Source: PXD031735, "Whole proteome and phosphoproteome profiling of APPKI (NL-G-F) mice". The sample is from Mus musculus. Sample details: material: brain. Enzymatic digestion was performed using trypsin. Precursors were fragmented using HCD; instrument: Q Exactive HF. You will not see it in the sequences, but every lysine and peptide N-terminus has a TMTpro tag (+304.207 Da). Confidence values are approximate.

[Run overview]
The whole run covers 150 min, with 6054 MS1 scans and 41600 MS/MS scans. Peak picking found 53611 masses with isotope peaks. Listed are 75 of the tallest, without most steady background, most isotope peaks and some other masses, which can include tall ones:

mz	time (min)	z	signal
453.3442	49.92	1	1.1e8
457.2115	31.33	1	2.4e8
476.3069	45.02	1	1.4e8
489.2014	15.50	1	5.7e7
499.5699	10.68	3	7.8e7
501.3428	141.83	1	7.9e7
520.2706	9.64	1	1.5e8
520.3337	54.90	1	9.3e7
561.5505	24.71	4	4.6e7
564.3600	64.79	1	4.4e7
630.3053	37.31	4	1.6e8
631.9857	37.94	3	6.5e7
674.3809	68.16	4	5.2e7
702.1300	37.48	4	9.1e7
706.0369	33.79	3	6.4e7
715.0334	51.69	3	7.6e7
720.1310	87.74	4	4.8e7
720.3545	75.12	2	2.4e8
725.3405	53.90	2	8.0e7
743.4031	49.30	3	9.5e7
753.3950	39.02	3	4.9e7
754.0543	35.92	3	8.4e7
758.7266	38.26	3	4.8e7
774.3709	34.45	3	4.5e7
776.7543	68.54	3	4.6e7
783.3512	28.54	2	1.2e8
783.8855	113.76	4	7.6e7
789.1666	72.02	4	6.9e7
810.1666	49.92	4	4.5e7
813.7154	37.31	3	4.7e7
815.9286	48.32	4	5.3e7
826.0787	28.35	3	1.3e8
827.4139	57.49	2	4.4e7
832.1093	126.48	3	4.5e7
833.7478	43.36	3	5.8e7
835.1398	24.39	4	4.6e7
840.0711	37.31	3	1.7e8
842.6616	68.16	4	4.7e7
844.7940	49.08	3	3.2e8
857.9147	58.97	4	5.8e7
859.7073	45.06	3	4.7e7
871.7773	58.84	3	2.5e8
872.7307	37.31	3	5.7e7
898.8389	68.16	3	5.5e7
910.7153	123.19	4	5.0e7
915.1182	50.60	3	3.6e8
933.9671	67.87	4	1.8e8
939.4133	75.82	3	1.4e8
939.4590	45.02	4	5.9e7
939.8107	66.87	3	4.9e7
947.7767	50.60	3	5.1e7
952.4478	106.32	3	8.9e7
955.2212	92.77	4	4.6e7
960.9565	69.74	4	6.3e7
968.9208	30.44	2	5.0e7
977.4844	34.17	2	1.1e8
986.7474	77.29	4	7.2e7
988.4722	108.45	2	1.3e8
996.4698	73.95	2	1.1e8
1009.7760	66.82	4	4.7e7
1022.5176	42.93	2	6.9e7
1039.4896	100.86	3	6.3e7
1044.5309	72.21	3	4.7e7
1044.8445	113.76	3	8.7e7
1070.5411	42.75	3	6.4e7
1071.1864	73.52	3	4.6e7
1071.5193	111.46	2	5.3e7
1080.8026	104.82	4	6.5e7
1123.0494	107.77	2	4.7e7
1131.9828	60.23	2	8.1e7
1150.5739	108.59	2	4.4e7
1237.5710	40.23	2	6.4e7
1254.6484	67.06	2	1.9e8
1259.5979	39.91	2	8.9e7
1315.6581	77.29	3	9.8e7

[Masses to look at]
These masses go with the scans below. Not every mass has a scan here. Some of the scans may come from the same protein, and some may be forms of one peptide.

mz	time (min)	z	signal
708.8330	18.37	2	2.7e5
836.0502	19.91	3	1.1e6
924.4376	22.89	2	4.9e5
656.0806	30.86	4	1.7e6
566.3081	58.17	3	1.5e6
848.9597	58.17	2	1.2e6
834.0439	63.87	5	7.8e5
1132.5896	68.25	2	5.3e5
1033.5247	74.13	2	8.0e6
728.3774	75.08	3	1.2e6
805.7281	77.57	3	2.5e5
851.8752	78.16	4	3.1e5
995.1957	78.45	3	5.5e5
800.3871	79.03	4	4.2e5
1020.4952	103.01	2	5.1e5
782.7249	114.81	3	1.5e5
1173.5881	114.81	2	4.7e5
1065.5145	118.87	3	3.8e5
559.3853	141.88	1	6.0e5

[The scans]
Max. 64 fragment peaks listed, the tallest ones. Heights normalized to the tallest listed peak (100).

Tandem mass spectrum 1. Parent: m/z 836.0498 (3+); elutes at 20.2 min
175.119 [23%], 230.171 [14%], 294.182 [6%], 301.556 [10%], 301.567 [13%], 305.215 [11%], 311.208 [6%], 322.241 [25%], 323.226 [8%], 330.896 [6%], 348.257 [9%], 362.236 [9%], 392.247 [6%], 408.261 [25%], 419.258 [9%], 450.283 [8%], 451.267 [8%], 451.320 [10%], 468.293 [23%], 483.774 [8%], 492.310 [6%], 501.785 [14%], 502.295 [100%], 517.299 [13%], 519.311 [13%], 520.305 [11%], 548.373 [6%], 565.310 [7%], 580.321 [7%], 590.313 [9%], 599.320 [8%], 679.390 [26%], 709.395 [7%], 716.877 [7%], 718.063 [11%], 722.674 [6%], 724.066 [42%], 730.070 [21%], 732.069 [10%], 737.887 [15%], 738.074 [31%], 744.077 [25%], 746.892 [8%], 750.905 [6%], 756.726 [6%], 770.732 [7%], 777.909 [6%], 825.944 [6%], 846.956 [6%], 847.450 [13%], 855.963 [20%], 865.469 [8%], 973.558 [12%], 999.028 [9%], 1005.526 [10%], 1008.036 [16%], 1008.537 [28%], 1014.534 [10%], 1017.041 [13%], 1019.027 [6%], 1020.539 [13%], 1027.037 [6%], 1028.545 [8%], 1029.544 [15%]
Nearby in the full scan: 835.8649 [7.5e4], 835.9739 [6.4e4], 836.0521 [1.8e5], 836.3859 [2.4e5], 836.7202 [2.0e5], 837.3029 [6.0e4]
Candidates: {"GGT[Phospho]PAGS[Phospho]TRGS[Phospho]PTRPNPPVR": "possible, 50%", "GGT[Phospho]PAGST[Phospho]RGS[Phospho]PTRPNPPVR": "unlikely, 25%", "GGTPAGS[Phospho]T[Phospho]RGS[Phospho]PTRPNPPVR": "unlikely, 10%"}
The doubt is over which residue is modified.
From: Dihydropyrimidinase-related protein 3 (Dpysl3, Q62188)
Peaks accounted for under the best match:
mz,ion
175.119,y1
468.293,y4
679.390,y6
517.299,y9++
362.236,b1
419.258,b2
450.283,y4-H2O
451.267,y4-NH3
565.310,y5-NH3
580.321,y11-H3PO4++
502.295,b3-H3PO4
294.182,int PPV
305.215,tag ion

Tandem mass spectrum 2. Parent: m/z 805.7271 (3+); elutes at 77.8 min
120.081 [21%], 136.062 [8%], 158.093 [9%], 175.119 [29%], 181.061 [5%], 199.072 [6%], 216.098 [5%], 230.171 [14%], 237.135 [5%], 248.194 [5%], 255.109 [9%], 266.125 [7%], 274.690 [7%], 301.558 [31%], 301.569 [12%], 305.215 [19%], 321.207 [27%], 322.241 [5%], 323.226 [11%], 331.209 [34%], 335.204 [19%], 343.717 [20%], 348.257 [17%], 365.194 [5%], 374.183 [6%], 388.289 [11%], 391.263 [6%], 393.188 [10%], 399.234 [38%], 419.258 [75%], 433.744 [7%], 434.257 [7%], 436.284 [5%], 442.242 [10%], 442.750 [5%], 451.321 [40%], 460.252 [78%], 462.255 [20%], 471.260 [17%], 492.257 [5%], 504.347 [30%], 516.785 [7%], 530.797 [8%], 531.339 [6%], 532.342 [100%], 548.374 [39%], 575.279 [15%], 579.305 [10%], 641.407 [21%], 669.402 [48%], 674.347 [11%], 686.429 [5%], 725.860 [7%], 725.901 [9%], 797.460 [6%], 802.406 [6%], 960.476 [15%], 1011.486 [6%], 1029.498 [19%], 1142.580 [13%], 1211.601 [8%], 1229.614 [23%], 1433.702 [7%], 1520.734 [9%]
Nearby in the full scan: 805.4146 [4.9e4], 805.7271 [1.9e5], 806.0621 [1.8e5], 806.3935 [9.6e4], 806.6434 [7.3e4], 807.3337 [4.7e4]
Candidates: {"NLHQSGFSLS[Phospho]GTQVDEGVR": "probable, 90%", "NLHQSGFS[Phospho]LSGTQVDEGVR": "unlikely, 10%"}
The doubt is over which residue is modified.
From: Dihydropyrimidinase-related protein 3 (Dpysl3, Q62188)
Peaks accounted for under the best match:
mz,ion
175.119,y1
331.209,y3
460.252,y4
575.279,y5
674.347,y6
802.406,y7
960.476,y9
419.258,b1
532.342,b2
669.402,b3
335.204,b3++
797.460,b4
399.234,b4++
442.750,b5++
471.260,b6++
158.093,y1-NH3
442.242,y4-H2O
1029.498,y10-H3PO4
1142.580,y11-H3PO4
1229.614,y12-H3PO4
1433.702,y14-H3PO4
1520.734,y15-H3PO4
433.744,b5-H2O++
462.255,b6-H2O++
579.305,b8-H2O++
391.263,a1
504.347,a2
641.407,a3
216.098,int QS
266.125,int HQ
120.081,immonium F
305.215,tag ion

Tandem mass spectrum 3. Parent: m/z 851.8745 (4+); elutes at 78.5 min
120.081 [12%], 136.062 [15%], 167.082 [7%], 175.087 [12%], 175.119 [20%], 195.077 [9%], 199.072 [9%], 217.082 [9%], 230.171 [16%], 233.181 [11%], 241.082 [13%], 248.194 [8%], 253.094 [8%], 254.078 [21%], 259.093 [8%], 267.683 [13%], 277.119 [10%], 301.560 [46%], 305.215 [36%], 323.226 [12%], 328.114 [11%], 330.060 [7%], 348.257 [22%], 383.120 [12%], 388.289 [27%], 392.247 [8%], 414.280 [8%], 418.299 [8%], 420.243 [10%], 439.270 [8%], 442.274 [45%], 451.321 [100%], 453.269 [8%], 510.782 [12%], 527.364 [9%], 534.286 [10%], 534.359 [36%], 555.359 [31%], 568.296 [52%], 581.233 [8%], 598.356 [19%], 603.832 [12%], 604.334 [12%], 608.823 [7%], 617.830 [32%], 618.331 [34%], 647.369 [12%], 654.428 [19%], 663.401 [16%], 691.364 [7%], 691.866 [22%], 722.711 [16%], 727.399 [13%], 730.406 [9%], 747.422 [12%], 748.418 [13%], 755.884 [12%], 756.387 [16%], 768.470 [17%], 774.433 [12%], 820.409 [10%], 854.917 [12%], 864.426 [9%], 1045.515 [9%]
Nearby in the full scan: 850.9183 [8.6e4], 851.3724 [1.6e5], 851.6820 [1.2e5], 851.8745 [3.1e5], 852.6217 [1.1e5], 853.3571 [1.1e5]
Candidates: {"HIVNHDDVFEES[Phospho]EELS[Phospho]SDEEM[Oxidation]K at M+2": "possible, 45%", "HIVNHDDVFEES[Phospho]EELSS[Phospho]DEEM[Oxidation]K at M+2": "possible, 40%", "HIVNHDDVFEESEELS[Phospho]S[Phospho]DEEM[Oxidation]K at M+2": "unlikely, 10%"}
The doubt is over which residue is modified.
From: Erbin (Erbin, Q80TH2)
Peaks accounted for under the best match:
mz,ion
451.321,y1
598.356,y2
727.399,y3
442.274,b1
555.359,b2
654.428,b3
768.470,b4
453.269,b5++
510.782,b6++
568.296,b7++
617.830,b8++
691.364,b9++
755.884,b10++
820.409,b11++
534.359,y2-CH4SO
663.401,y3-CH4SO
608.823,b8-H2O++
854.917,b12-H3PO4++
414.280,a1
527.364,a2
120.081,immonium F
305.215,tag ion
618.331,b8++ 13C
691.866,b9++ 13C
756.387,b10++ 13C

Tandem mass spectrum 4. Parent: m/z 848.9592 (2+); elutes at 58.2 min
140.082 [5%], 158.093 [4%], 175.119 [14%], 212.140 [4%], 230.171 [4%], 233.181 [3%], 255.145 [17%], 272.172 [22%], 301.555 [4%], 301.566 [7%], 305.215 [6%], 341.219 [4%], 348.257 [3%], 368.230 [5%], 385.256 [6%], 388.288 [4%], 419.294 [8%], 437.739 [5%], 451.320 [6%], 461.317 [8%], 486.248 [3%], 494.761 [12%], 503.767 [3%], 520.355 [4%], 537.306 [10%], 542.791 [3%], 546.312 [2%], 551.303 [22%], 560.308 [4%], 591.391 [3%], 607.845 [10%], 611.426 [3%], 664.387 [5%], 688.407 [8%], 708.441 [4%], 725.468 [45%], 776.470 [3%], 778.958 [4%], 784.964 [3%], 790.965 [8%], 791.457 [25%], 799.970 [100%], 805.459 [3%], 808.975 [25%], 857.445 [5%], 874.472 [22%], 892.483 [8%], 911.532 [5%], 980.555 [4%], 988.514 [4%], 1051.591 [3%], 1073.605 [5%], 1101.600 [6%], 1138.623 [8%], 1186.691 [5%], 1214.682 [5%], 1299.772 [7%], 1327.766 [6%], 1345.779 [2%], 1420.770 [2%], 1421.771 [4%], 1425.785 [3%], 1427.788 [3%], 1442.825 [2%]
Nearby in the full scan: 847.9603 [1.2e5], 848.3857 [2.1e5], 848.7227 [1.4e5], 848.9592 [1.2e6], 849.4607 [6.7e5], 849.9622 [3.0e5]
Candidates: {"RSAS[Phospho]ADNLILPR": "probable, 95%"}
From: Cyclin-Y (Ccny, Q8BGU5)
Peaks accounted for:
mz,ion
175.119,y1
272.172,y2
385.256,y3
611.426,y5
725.468,y6
911.532,y8
461.317,b1
158.093,y1-NH3
255.145,y2-NH3
368.230,y3-NH3
708.441,y6-NH3
980.555,y9-H3PO4
1051.591,y10-H3PO4
1138.623,y11-H3PO4
688.407,b4-H3PO4
874.472,b6-H3PO4
437.739,b6-H3PO4++
988.514,b7-H3PO4
494.761,b7-H3PO4++
1101.600,b8-H3PO4
551.303,b8-H3PO4++
1214.682,b9-H3PO4
607.845,b9-H3PO4++
1327.766,b10-H3PO4
664.387,b10-H3PO4++
520.355,a2
591.391,a3
799.970,precursor-H3PO4++
341.219,int NLI
305.215,tag ion

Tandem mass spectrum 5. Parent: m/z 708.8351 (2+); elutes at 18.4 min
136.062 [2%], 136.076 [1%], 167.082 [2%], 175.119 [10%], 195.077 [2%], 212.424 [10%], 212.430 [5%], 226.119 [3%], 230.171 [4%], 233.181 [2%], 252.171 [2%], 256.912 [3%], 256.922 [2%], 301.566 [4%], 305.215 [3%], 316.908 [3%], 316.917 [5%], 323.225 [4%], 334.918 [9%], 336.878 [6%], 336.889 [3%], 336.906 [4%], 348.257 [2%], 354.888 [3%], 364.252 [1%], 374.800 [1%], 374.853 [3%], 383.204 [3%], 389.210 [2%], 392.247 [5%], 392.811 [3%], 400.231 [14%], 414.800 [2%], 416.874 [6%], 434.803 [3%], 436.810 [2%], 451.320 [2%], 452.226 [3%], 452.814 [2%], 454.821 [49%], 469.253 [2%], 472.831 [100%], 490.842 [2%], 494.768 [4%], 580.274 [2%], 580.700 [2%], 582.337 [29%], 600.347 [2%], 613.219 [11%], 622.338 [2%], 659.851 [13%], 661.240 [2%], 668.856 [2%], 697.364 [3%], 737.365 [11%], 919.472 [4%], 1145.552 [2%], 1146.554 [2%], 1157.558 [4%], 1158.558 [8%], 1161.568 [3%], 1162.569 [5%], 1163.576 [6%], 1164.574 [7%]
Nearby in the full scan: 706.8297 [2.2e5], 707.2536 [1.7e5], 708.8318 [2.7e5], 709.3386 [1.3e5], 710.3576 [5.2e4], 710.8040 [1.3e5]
Candidates: {"STEDLS[Phospho]PQR": "probable, 90%"}
From: Erbin (Erbin, Q80TH2)
Peaks accounted for:
mz,ion
175.119,y1
400.231,y3
392.247,b1
622.338,b3
737.365,b4
383.204,y3-NH3
469.253,y4-H3PO4
582.337,y5-H3PO4
697.364,y6-H3PO4
919.472,b6-H3PO4
364.252,a1
659.851,precursor-H3PO4++
305.215,tag ion

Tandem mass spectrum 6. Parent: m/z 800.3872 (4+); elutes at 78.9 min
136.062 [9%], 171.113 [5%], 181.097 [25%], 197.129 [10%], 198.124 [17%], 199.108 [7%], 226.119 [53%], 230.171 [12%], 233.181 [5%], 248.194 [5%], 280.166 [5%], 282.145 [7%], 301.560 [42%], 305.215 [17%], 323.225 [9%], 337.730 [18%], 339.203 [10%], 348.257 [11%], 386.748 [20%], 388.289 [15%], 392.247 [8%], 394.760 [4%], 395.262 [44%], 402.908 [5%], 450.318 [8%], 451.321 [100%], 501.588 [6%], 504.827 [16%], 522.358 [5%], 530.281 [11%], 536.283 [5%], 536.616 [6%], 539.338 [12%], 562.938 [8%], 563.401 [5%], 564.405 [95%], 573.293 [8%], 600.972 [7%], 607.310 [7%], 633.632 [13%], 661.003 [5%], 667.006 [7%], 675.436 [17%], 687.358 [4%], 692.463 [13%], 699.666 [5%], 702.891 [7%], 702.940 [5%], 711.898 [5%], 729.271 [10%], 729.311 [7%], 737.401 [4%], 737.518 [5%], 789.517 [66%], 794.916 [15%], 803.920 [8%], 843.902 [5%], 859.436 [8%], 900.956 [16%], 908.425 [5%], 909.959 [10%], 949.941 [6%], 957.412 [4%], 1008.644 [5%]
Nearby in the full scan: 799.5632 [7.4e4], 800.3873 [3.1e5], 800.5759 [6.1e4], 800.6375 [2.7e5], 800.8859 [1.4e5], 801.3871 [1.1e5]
Candidates: {"KRDS[Phospho]ES[Phospho]ES[Phospho]DETPTVPQLK": "possible, 60%", "KRDS[Phospho]ESES[Phospho]DET[Phospho]PTVPQLK": "unlikely, 15%", "KRDS[Phospho]ES[Phospho]ESDET[Phospho]PTVPQLK": "unlikely, 15%"}
The doubt is over which residue is modified.
From: H/ACA ribonucleoprotein complex subunit DKC1 (Dkc1, Q9ESX5)
Peaks accounted for under the best match:
mz,ion
451.321,y1
564.405,y2
692.463,y3
789.517,y4
395.262,y4++
737.518,b1
1008.644,b3
504.827,b3++
675.436,y3-NH3
386.748,y4-NH3++
539.338,b4-H3PO4++
687.358,b6-H3PO4++
957.412,b10-H3PO4++
171.113,int TP-CO
181.097,int TP-H2O
197.129,int VP
198.124,int PQ-CO
199.108,int TP
226.119,int PQ
339.203,int PQL
305.215,tag ion

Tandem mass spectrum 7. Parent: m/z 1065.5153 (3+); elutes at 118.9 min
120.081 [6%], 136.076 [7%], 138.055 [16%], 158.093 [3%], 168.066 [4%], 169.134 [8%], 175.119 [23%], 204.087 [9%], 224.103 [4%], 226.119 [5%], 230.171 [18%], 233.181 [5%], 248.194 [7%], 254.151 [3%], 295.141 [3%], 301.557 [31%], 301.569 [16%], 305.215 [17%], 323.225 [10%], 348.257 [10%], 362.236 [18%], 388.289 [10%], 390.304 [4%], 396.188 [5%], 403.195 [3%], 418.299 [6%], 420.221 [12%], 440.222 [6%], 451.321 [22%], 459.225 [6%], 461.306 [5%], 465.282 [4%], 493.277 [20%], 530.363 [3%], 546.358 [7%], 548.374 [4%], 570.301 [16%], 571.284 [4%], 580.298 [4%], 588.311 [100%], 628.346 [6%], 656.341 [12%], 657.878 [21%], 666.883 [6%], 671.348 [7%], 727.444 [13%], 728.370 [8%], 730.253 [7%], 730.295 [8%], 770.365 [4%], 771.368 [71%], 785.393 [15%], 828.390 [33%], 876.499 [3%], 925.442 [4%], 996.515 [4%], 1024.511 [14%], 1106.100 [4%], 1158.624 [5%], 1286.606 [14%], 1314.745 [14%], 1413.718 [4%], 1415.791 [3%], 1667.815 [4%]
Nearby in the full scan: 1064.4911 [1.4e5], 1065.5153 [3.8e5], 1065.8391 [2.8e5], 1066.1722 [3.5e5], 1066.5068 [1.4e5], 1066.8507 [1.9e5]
Candidates: {"GMYDGPVFDLT[Phospho]TTPKGGT[Phospho]PAGSTR": "possible, 40%", "GMYDGPVFDLTT[Phospho]TPKGGT[Phospho]PAGSTR": "unlikely, 30%", "GMYDGPVFDLTTT[Phospho]PKGGT[Phospho]PAGSTR": "unlikely, 30%"}
The doubt is over which residue is modified.
From: Dihydropyrimidinase-related protein 3 (Dpysl3, Q62188)
Peaks accounted for under the best match:
mz,ion
175.119,y1
420.221,y4
588.311,y6
362.236,b1
493.277,b2
656.341,b3
771.368,b4
828.390,b5
925.442,b6
1024.511,b7
1286.606,b9
158.093,y1-NH3
403.195,y4-NH3
570.301,y6-H2O
571.284,y6-NH3
671.348,y7-H3PO4
728.370,y8-H3PO4
785.393,y9-H3PO4
1314.745,y11-H3PO4
657.878,y11-H3PO4++
1415.791,y12-H3PO4
465.282,a2
628.346,a3
996.515,a7
226.119,int PAG
254.151,int GPV
459.225,int PVFD
530.363,int PK
120.081,immonium F
136.076,immonium Y
305.215,tag ion

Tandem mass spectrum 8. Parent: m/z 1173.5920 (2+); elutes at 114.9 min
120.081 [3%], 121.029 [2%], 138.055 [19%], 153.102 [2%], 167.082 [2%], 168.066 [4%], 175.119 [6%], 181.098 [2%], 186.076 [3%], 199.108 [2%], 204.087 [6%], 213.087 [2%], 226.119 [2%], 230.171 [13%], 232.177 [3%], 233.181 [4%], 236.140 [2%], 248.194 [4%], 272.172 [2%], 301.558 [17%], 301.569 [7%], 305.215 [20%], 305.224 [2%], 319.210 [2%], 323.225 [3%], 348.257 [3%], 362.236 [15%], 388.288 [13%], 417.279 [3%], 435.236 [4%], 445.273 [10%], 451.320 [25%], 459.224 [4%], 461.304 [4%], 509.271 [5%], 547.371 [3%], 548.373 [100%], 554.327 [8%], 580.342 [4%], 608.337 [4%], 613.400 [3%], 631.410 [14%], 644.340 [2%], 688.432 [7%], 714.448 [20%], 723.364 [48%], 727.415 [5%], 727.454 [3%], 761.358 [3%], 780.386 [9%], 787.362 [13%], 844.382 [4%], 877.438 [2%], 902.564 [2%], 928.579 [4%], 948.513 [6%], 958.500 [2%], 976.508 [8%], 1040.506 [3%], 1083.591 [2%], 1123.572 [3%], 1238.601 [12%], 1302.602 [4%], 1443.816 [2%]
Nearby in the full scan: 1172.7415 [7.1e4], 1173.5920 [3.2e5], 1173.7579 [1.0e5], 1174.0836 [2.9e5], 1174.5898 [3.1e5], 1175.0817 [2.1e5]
Candidates: {"GM[Oxidation]YDGPVFDLTTT[Phospho]PK": "probable, 85%"}
From: Dihydropyrimidinase-related protein 3 (Dpysl3, Q62188)
Peaks accounted for:
mz,ion
451.320,y1
548.373,y2
362.236,b1
509.271,b2
787.362,b4
844.382,b5
1040.506,b7
1302.602,b9
631.410,y3-H3PO4
445.273,b2-CH4SO
608.337,b3-CH4SO
723.364,b4-CH4SO
780.386,b5-CH4SO
877.438,b6-CH4SO
976.508,b7-CH4SO
1123.572,b8-CH4SO
1238.601,b9-CH4SO
644.340,a3
459.224,int PVFD
120.081,immonium F
305.215,tag ion

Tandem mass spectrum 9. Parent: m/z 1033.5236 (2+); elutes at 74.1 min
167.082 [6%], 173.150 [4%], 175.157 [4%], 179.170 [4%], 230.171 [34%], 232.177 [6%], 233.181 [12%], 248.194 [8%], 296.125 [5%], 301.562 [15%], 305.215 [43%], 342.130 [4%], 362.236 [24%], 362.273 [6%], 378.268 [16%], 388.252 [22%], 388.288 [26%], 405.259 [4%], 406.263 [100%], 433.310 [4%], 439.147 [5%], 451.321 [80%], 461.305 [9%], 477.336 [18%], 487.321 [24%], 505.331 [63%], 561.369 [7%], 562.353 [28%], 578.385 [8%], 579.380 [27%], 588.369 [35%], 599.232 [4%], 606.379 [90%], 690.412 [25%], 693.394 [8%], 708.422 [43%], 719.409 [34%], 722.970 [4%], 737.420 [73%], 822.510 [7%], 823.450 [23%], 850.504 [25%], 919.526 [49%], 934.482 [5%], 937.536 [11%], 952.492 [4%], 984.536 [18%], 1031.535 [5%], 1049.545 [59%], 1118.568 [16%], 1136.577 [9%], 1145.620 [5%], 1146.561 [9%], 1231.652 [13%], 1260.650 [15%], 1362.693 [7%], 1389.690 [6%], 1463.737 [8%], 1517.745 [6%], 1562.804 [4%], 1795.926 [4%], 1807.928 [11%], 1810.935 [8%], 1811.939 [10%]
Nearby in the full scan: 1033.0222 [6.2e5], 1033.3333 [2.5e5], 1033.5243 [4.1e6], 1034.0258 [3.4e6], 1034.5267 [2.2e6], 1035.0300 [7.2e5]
Candidates: {"TVTMIS[Phospho]PEDEQK": "confident, 99%"}
From: Uncharacterized protein KIAA0513 (Kiaa0513, Q8R0A7)
Peaks accounted for:
mz,ion
451.321,y1
579.380,y2
708.422,y3
823.450,y4
952.492,y5
1049.545,y6
406.263,b1
505.331,b2
606.379,b3
737.420,b4
850.504,b5
433.310,y1-H2O
561.369,y2-H2O
562.353,y2-NH3
690.412,y3-H2O
934.482,y5-H2O
1031.535,y6-H2O
1118.568,y7-H3PO4
1231.652,y8-H3PO4
1362.693,y9-H3PO4
1463.737,y10-H3PO4
1562.804,y11-H3PO4
487.321,b2-H2O
588.369,b3-H2O
719.409,b4-H2O
919.526,b6-H3PO4
1145.620,b8-H3PO4
1260.650,b9-H3PO4
1389.690,b10-H3PO4
1517.745,b11-H3PO4
378.268,a1
477.336,a2
578.385,a3
822.510,a5
984.536,precursor-H3PO4++
342.130,int PED
599.232,int PEDEQ
305.215,tag ion

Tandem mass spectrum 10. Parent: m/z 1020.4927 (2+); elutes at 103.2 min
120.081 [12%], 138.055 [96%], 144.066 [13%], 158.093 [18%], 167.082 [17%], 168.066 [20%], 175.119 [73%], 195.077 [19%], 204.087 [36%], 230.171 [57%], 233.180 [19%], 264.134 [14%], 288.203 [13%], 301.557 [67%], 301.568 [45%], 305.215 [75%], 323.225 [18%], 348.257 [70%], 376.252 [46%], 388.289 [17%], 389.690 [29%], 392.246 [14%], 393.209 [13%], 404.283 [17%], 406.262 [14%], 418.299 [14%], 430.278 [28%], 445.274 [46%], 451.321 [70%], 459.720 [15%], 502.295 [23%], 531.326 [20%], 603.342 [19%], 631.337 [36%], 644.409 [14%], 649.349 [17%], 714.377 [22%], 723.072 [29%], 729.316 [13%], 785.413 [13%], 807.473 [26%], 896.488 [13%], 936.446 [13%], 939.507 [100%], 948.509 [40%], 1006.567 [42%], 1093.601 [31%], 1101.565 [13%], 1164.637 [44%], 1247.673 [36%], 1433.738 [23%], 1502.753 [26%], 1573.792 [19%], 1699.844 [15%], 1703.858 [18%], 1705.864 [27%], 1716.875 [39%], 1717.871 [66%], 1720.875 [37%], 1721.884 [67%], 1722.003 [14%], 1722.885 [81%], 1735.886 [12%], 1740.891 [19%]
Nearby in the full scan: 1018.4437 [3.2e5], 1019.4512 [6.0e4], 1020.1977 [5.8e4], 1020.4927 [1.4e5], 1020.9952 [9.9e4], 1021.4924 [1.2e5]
Candidates: {"AS[Phospho]GEM[Oxidation]ASAQYITAALR": "confident, 99%"}
From: Ubiquitin carboxyl-terminal hydrolase 14 (Usp14, Q9JMA1)
Peaks accounted for:
mz,ion
175.119,y1
288.203,y2
430.278,y4
531.326,y5
644.409,y6
807.473,y7
1006.567,y9
1093.601,y10
1164.637,y11
376.252,b1
729.316,b4
158.093,y1-NH3
1247.673,y12-CH4SO
1433.738,y14-CH4SO
445.274,b2-H3PO4
502.295,b3-H3PO4
631.337,b4-H3PO4
936.446,b7-H3PO4
348.257,a1
305.215,tag ion

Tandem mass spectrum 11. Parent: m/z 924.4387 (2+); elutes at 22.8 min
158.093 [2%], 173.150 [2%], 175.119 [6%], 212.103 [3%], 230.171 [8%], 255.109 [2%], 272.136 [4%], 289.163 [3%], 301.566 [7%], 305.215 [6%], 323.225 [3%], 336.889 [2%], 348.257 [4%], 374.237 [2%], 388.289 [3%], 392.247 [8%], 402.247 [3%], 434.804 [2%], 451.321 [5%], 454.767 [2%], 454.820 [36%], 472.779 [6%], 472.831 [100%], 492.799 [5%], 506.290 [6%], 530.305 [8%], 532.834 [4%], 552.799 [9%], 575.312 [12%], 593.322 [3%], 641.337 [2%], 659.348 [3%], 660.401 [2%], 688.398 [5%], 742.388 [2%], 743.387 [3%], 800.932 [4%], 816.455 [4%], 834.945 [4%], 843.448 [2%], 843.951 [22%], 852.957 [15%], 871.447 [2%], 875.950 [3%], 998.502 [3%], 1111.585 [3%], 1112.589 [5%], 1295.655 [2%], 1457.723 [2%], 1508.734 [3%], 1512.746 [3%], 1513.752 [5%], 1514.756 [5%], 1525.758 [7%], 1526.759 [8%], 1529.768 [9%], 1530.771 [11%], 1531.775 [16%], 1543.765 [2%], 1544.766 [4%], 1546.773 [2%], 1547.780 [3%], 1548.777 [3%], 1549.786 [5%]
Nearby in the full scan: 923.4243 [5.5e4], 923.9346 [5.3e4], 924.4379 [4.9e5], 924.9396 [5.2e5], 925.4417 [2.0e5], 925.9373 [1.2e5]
Candidates: {"SNS[Phospho]IQQM[Oxidation]EQLNR": "probable, 90%"}
From: E3 ubiquitin-protein ligase HECW2 (Hecw2, Q6I6G8)
Peaks accounted for:
mz,ion
175.119,y1
289.163,y2
402.247,y3
530.305,y4
659.348,y5
392.247,b1
506.290,b2
158.093,y1-NH3
272.136,y2-NH3
641.337,y5-H2O
742.388,y6-CH4SO
998.502,y8-CH4SO
1111.585,y9-CH4SO
575.312,b3-H3PO4
688.398,b4-H3PO4
816.455,b5-H3PO4
305.215,tag ion
1112.589,y9-CH4SO 13C

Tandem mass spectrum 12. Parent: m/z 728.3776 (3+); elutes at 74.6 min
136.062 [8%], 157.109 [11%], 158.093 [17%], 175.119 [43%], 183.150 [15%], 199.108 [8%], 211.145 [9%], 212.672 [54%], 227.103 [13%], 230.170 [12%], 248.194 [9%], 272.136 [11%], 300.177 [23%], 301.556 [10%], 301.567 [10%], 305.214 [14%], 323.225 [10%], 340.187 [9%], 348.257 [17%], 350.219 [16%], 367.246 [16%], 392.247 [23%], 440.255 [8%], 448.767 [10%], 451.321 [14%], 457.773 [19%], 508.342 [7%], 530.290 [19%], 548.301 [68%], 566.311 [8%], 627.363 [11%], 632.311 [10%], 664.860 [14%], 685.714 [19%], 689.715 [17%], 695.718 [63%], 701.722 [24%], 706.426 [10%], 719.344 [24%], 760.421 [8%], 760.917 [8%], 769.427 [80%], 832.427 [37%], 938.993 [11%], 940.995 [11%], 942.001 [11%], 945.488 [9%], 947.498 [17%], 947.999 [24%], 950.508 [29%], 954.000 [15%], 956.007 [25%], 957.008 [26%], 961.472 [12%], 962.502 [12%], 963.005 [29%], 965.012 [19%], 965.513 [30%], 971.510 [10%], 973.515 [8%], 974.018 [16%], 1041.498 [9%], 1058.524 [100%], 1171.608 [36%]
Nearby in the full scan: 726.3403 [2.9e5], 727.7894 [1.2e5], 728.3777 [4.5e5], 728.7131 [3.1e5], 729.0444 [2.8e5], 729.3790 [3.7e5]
Candidates: {"SSS[Phospho]PIRLPEISGGQTNR": "probable, 90%", "SS[Phospho]SPIRLPEISGGQTNR": "unlikely, 5%"}
The doubt is over which residue is modified.
From: 1-phosphatidylinositol 3-phosphate 5-kinase (Pikfyve, Q9Z1T6)
Peaks accounted for under the best match:
mz,ion
175.119,y1
632.311,y6
719.344,y7
832.427,y8
961.472,y9
1058.524,y10
1171.608,y11
769.427,y14++
392.247,b1
157.109,y1-H2O
158.093,y1-NH3
272.136,y2-NH3
1041.498,y10-NH3
760.421,y14-H2O++
760.917,y14-NH3++
548.301,b3-H3PO4
457.773,b6-H3PO4++
627.363,b9-H3PO4++
695.718,precursor-H3PO4+++
183.150,int PI-CO
199.108,int PE-CO
211.145,int PI
227.103,int PE
340.187,int LPE
367.246,int PIR
706.426,int PIRLPE
305.214,tag ion

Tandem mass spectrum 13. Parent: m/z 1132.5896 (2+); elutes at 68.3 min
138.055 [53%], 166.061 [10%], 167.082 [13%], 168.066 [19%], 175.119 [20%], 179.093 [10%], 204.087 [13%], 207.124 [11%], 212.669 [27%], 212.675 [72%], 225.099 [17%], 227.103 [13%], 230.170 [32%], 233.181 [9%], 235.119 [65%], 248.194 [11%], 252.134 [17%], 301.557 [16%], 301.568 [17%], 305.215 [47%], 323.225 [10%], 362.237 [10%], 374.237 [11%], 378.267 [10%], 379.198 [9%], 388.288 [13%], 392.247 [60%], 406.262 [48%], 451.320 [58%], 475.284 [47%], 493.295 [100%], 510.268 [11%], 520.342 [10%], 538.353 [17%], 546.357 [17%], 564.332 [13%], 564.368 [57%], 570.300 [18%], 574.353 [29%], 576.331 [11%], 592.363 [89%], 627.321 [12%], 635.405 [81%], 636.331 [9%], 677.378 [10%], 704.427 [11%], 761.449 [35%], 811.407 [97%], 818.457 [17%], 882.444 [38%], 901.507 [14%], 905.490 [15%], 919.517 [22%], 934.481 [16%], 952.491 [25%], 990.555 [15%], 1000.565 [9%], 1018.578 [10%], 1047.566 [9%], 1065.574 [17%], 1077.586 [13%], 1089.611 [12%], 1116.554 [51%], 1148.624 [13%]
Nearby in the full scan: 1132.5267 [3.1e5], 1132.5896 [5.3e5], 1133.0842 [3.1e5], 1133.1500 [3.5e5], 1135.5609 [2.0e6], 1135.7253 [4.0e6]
Candidates: {"TSVPESIASAGTGS[Phospho]PSK": "confident, 98%"}
From: LIM and calponin homology domains-containing protein 1 (Limch1, Q3UH68)
Peaks accounted for:
mz,ion
451.320,y1
538.353,y2
635.405,y3
406.262,b1
493.295,b2
592.363,b3
818.457,b5
905.490,b6
1018.578,b7
1089.611,b8
520.342,y2-H2O
704.427,y4-H3PO4
761.449,y5-H3PO4
919.517,y7-H3PO4
990.555,y8-H3PO4
1077.586,y9-H3PO4
1148.624,y10-H3PO4
475.284,b2-H2O
574.353,b3-H2O
1000.565,b7-H2O
378.267,a1
564.368,a3
227.103,int PE
305.215,tag ion

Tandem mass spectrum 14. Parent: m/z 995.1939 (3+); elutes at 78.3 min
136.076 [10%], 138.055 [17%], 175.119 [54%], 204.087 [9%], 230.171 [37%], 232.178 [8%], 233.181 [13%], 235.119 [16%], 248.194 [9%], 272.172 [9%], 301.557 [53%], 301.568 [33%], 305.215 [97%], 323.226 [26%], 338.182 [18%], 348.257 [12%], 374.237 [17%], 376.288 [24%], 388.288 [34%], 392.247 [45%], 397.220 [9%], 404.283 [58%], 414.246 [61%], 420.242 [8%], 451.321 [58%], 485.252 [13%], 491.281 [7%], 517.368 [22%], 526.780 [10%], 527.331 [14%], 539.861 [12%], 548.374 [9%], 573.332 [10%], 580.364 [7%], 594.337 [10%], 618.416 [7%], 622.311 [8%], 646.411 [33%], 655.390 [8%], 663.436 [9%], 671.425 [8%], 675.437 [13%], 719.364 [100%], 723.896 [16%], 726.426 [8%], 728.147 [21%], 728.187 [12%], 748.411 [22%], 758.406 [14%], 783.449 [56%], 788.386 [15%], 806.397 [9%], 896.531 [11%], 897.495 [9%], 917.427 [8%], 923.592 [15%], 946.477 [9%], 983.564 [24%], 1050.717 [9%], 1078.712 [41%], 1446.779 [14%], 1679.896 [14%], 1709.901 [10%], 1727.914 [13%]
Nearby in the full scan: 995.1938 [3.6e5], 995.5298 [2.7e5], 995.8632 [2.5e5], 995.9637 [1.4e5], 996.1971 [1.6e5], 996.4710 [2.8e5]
Candidates: {"VLEKPPS[Phospho]PKES[Phospho]PHFYR": "confident, 99%"}
From: Junctophilin-1 (Jph1, Q9ET80)
Peaks accounted for:
mz,ion
175.119,y1
338.182,y2
485.252,y3
622.311,y4
719.364,y5
404.283,b1
517.368,b2
646.411,b3
1078.712,b4
539.861,b4++
788.386,y6-H3PO4
917.427,y7-H3PO4
1446.779,y9-H3PO4
723.896,y9-H3PO4++
671.425,b7-H3PO4++
376.288,a1
618.416,a3
1050.717,a4
675.437,int LEK
136.076,immonium Y
305.215,tag ion

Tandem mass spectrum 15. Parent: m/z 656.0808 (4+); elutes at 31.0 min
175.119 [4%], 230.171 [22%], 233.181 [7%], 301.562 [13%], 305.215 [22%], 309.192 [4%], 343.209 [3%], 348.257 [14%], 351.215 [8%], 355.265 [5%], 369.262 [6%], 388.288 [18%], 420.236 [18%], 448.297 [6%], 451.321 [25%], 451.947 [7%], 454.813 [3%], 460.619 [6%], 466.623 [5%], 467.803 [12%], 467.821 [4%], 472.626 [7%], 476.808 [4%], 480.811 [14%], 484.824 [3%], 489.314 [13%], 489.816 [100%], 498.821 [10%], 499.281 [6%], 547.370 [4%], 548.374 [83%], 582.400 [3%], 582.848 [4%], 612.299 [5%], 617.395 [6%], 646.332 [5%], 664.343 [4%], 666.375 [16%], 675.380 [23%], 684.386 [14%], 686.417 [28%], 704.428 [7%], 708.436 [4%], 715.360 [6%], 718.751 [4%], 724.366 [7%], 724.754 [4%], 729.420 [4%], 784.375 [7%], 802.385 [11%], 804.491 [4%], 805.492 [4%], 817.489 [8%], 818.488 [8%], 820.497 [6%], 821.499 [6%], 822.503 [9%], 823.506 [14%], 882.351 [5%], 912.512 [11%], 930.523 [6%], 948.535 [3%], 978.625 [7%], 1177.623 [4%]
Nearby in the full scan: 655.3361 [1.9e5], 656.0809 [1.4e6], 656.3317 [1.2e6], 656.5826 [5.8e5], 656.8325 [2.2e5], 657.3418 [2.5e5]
Candidates: {"KGTT[Phospho]PPRS[Phospho]PESS[Phospho]PK": "probable, 90%"}
From: Junctophilin-1 (Jph1, Q9ET80)
Peaks accounted for:
mz,ion
451.321,y1
548.374,y2
369.262,b1++
448.297,b3++
617.395,y3-H3PO4
704.428,y4-H3PO4
930.523,y6-H3PO4
724.366,y10-H3PO4++
978.625,b4-H3PO4
489.816,b4-H3PO4++
351.215,int PPR
305.215,tag ion

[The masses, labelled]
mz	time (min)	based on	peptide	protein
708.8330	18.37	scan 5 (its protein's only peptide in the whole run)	STEDLS[Phospho]PQR	Erbin (rests on one peptide)
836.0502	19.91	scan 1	GGT[Phospho]PAGS[Phospho]TRGS[Phospho]PTRPNPPVR (site uncertain)	Dpysl3
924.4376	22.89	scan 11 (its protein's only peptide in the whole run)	SNS[Phospho]IQQM[Oxidation]EQLNR	Hecw2 (rests on one peptide)
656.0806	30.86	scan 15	KGTT[Phospho]PPRS[Phospho]PESS[Phospho]PK	Jph1
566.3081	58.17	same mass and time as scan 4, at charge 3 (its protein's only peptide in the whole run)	RSAS[Phospho]ADNLILPR	Ccny (rests on one peptide)
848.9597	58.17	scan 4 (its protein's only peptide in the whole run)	RSAS[Phospho]ADNLILPR	Ccny (rests on one peptide)
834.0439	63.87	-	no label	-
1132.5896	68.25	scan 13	TSVPESIASAGTGS[Phospho]PSK	Limch1
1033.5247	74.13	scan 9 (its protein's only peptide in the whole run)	TVTMIS[Phospho]PEDEQK	Kiaa0513 (rests on one peptide)
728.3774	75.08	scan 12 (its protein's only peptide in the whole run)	SSS[Phospho]PIRLPEISGGQTNR (site uncertain)	Pikfyve (rests on one peptide)
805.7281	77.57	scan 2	NLHQSGFSLS[Phospho]GTQVDEGVR (site uncertain)	Dpysl3
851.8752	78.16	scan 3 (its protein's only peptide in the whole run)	HIVNHDDVFEES[Phospho]EELS[Phospho]SDEEM[Oxidation]K at M+2 (site uncertain)	Erbin (rests on one peptide)
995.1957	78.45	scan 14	VLEKPPS[Phospho]PKES[Phospho]PHFYR	Jph1
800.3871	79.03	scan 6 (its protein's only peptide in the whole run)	KRDS[Phospho]ES[Phospho]ES[Phospho]DETPTVPQLK (site uncertain)	Dkc1 (rests on one peptide)
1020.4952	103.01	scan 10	AS[Phospho]GEM[Oxidation]ASAQYITAALR	Usp14
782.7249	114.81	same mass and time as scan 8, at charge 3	GM[Oxidation]YDGPVFDLTTT[Phospho]PK	Dpysl3
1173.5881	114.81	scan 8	GM[Oxidation]YDGPVFDLTTT[Phospho]PK	Dpysl3
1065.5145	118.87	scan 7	GMYDGPVFDLT[Phospho]TTPKGGT[Phospho]PAGSTR (site uncertain)	Dpysl3
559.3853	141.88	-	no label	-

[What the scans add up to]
- Scans 1, 2, 7 and 8: 4 peptides of Dihydropyrimidinase-related protein 3 (Dpysl3, Q62188). These scans cover residues 497-550 of its 570 residues.
- Scans 3 and 5: 2 peptides of Erbin (Erbin, Q80TH2). These scans cover residues 584-605 and 849-857 of its 1402 residues.
- Scans 14 and 15: 2 peptides of Junctophilin-1 (Jph1, Q9ET80). These scans cover residues 442-471 of its 660 residues.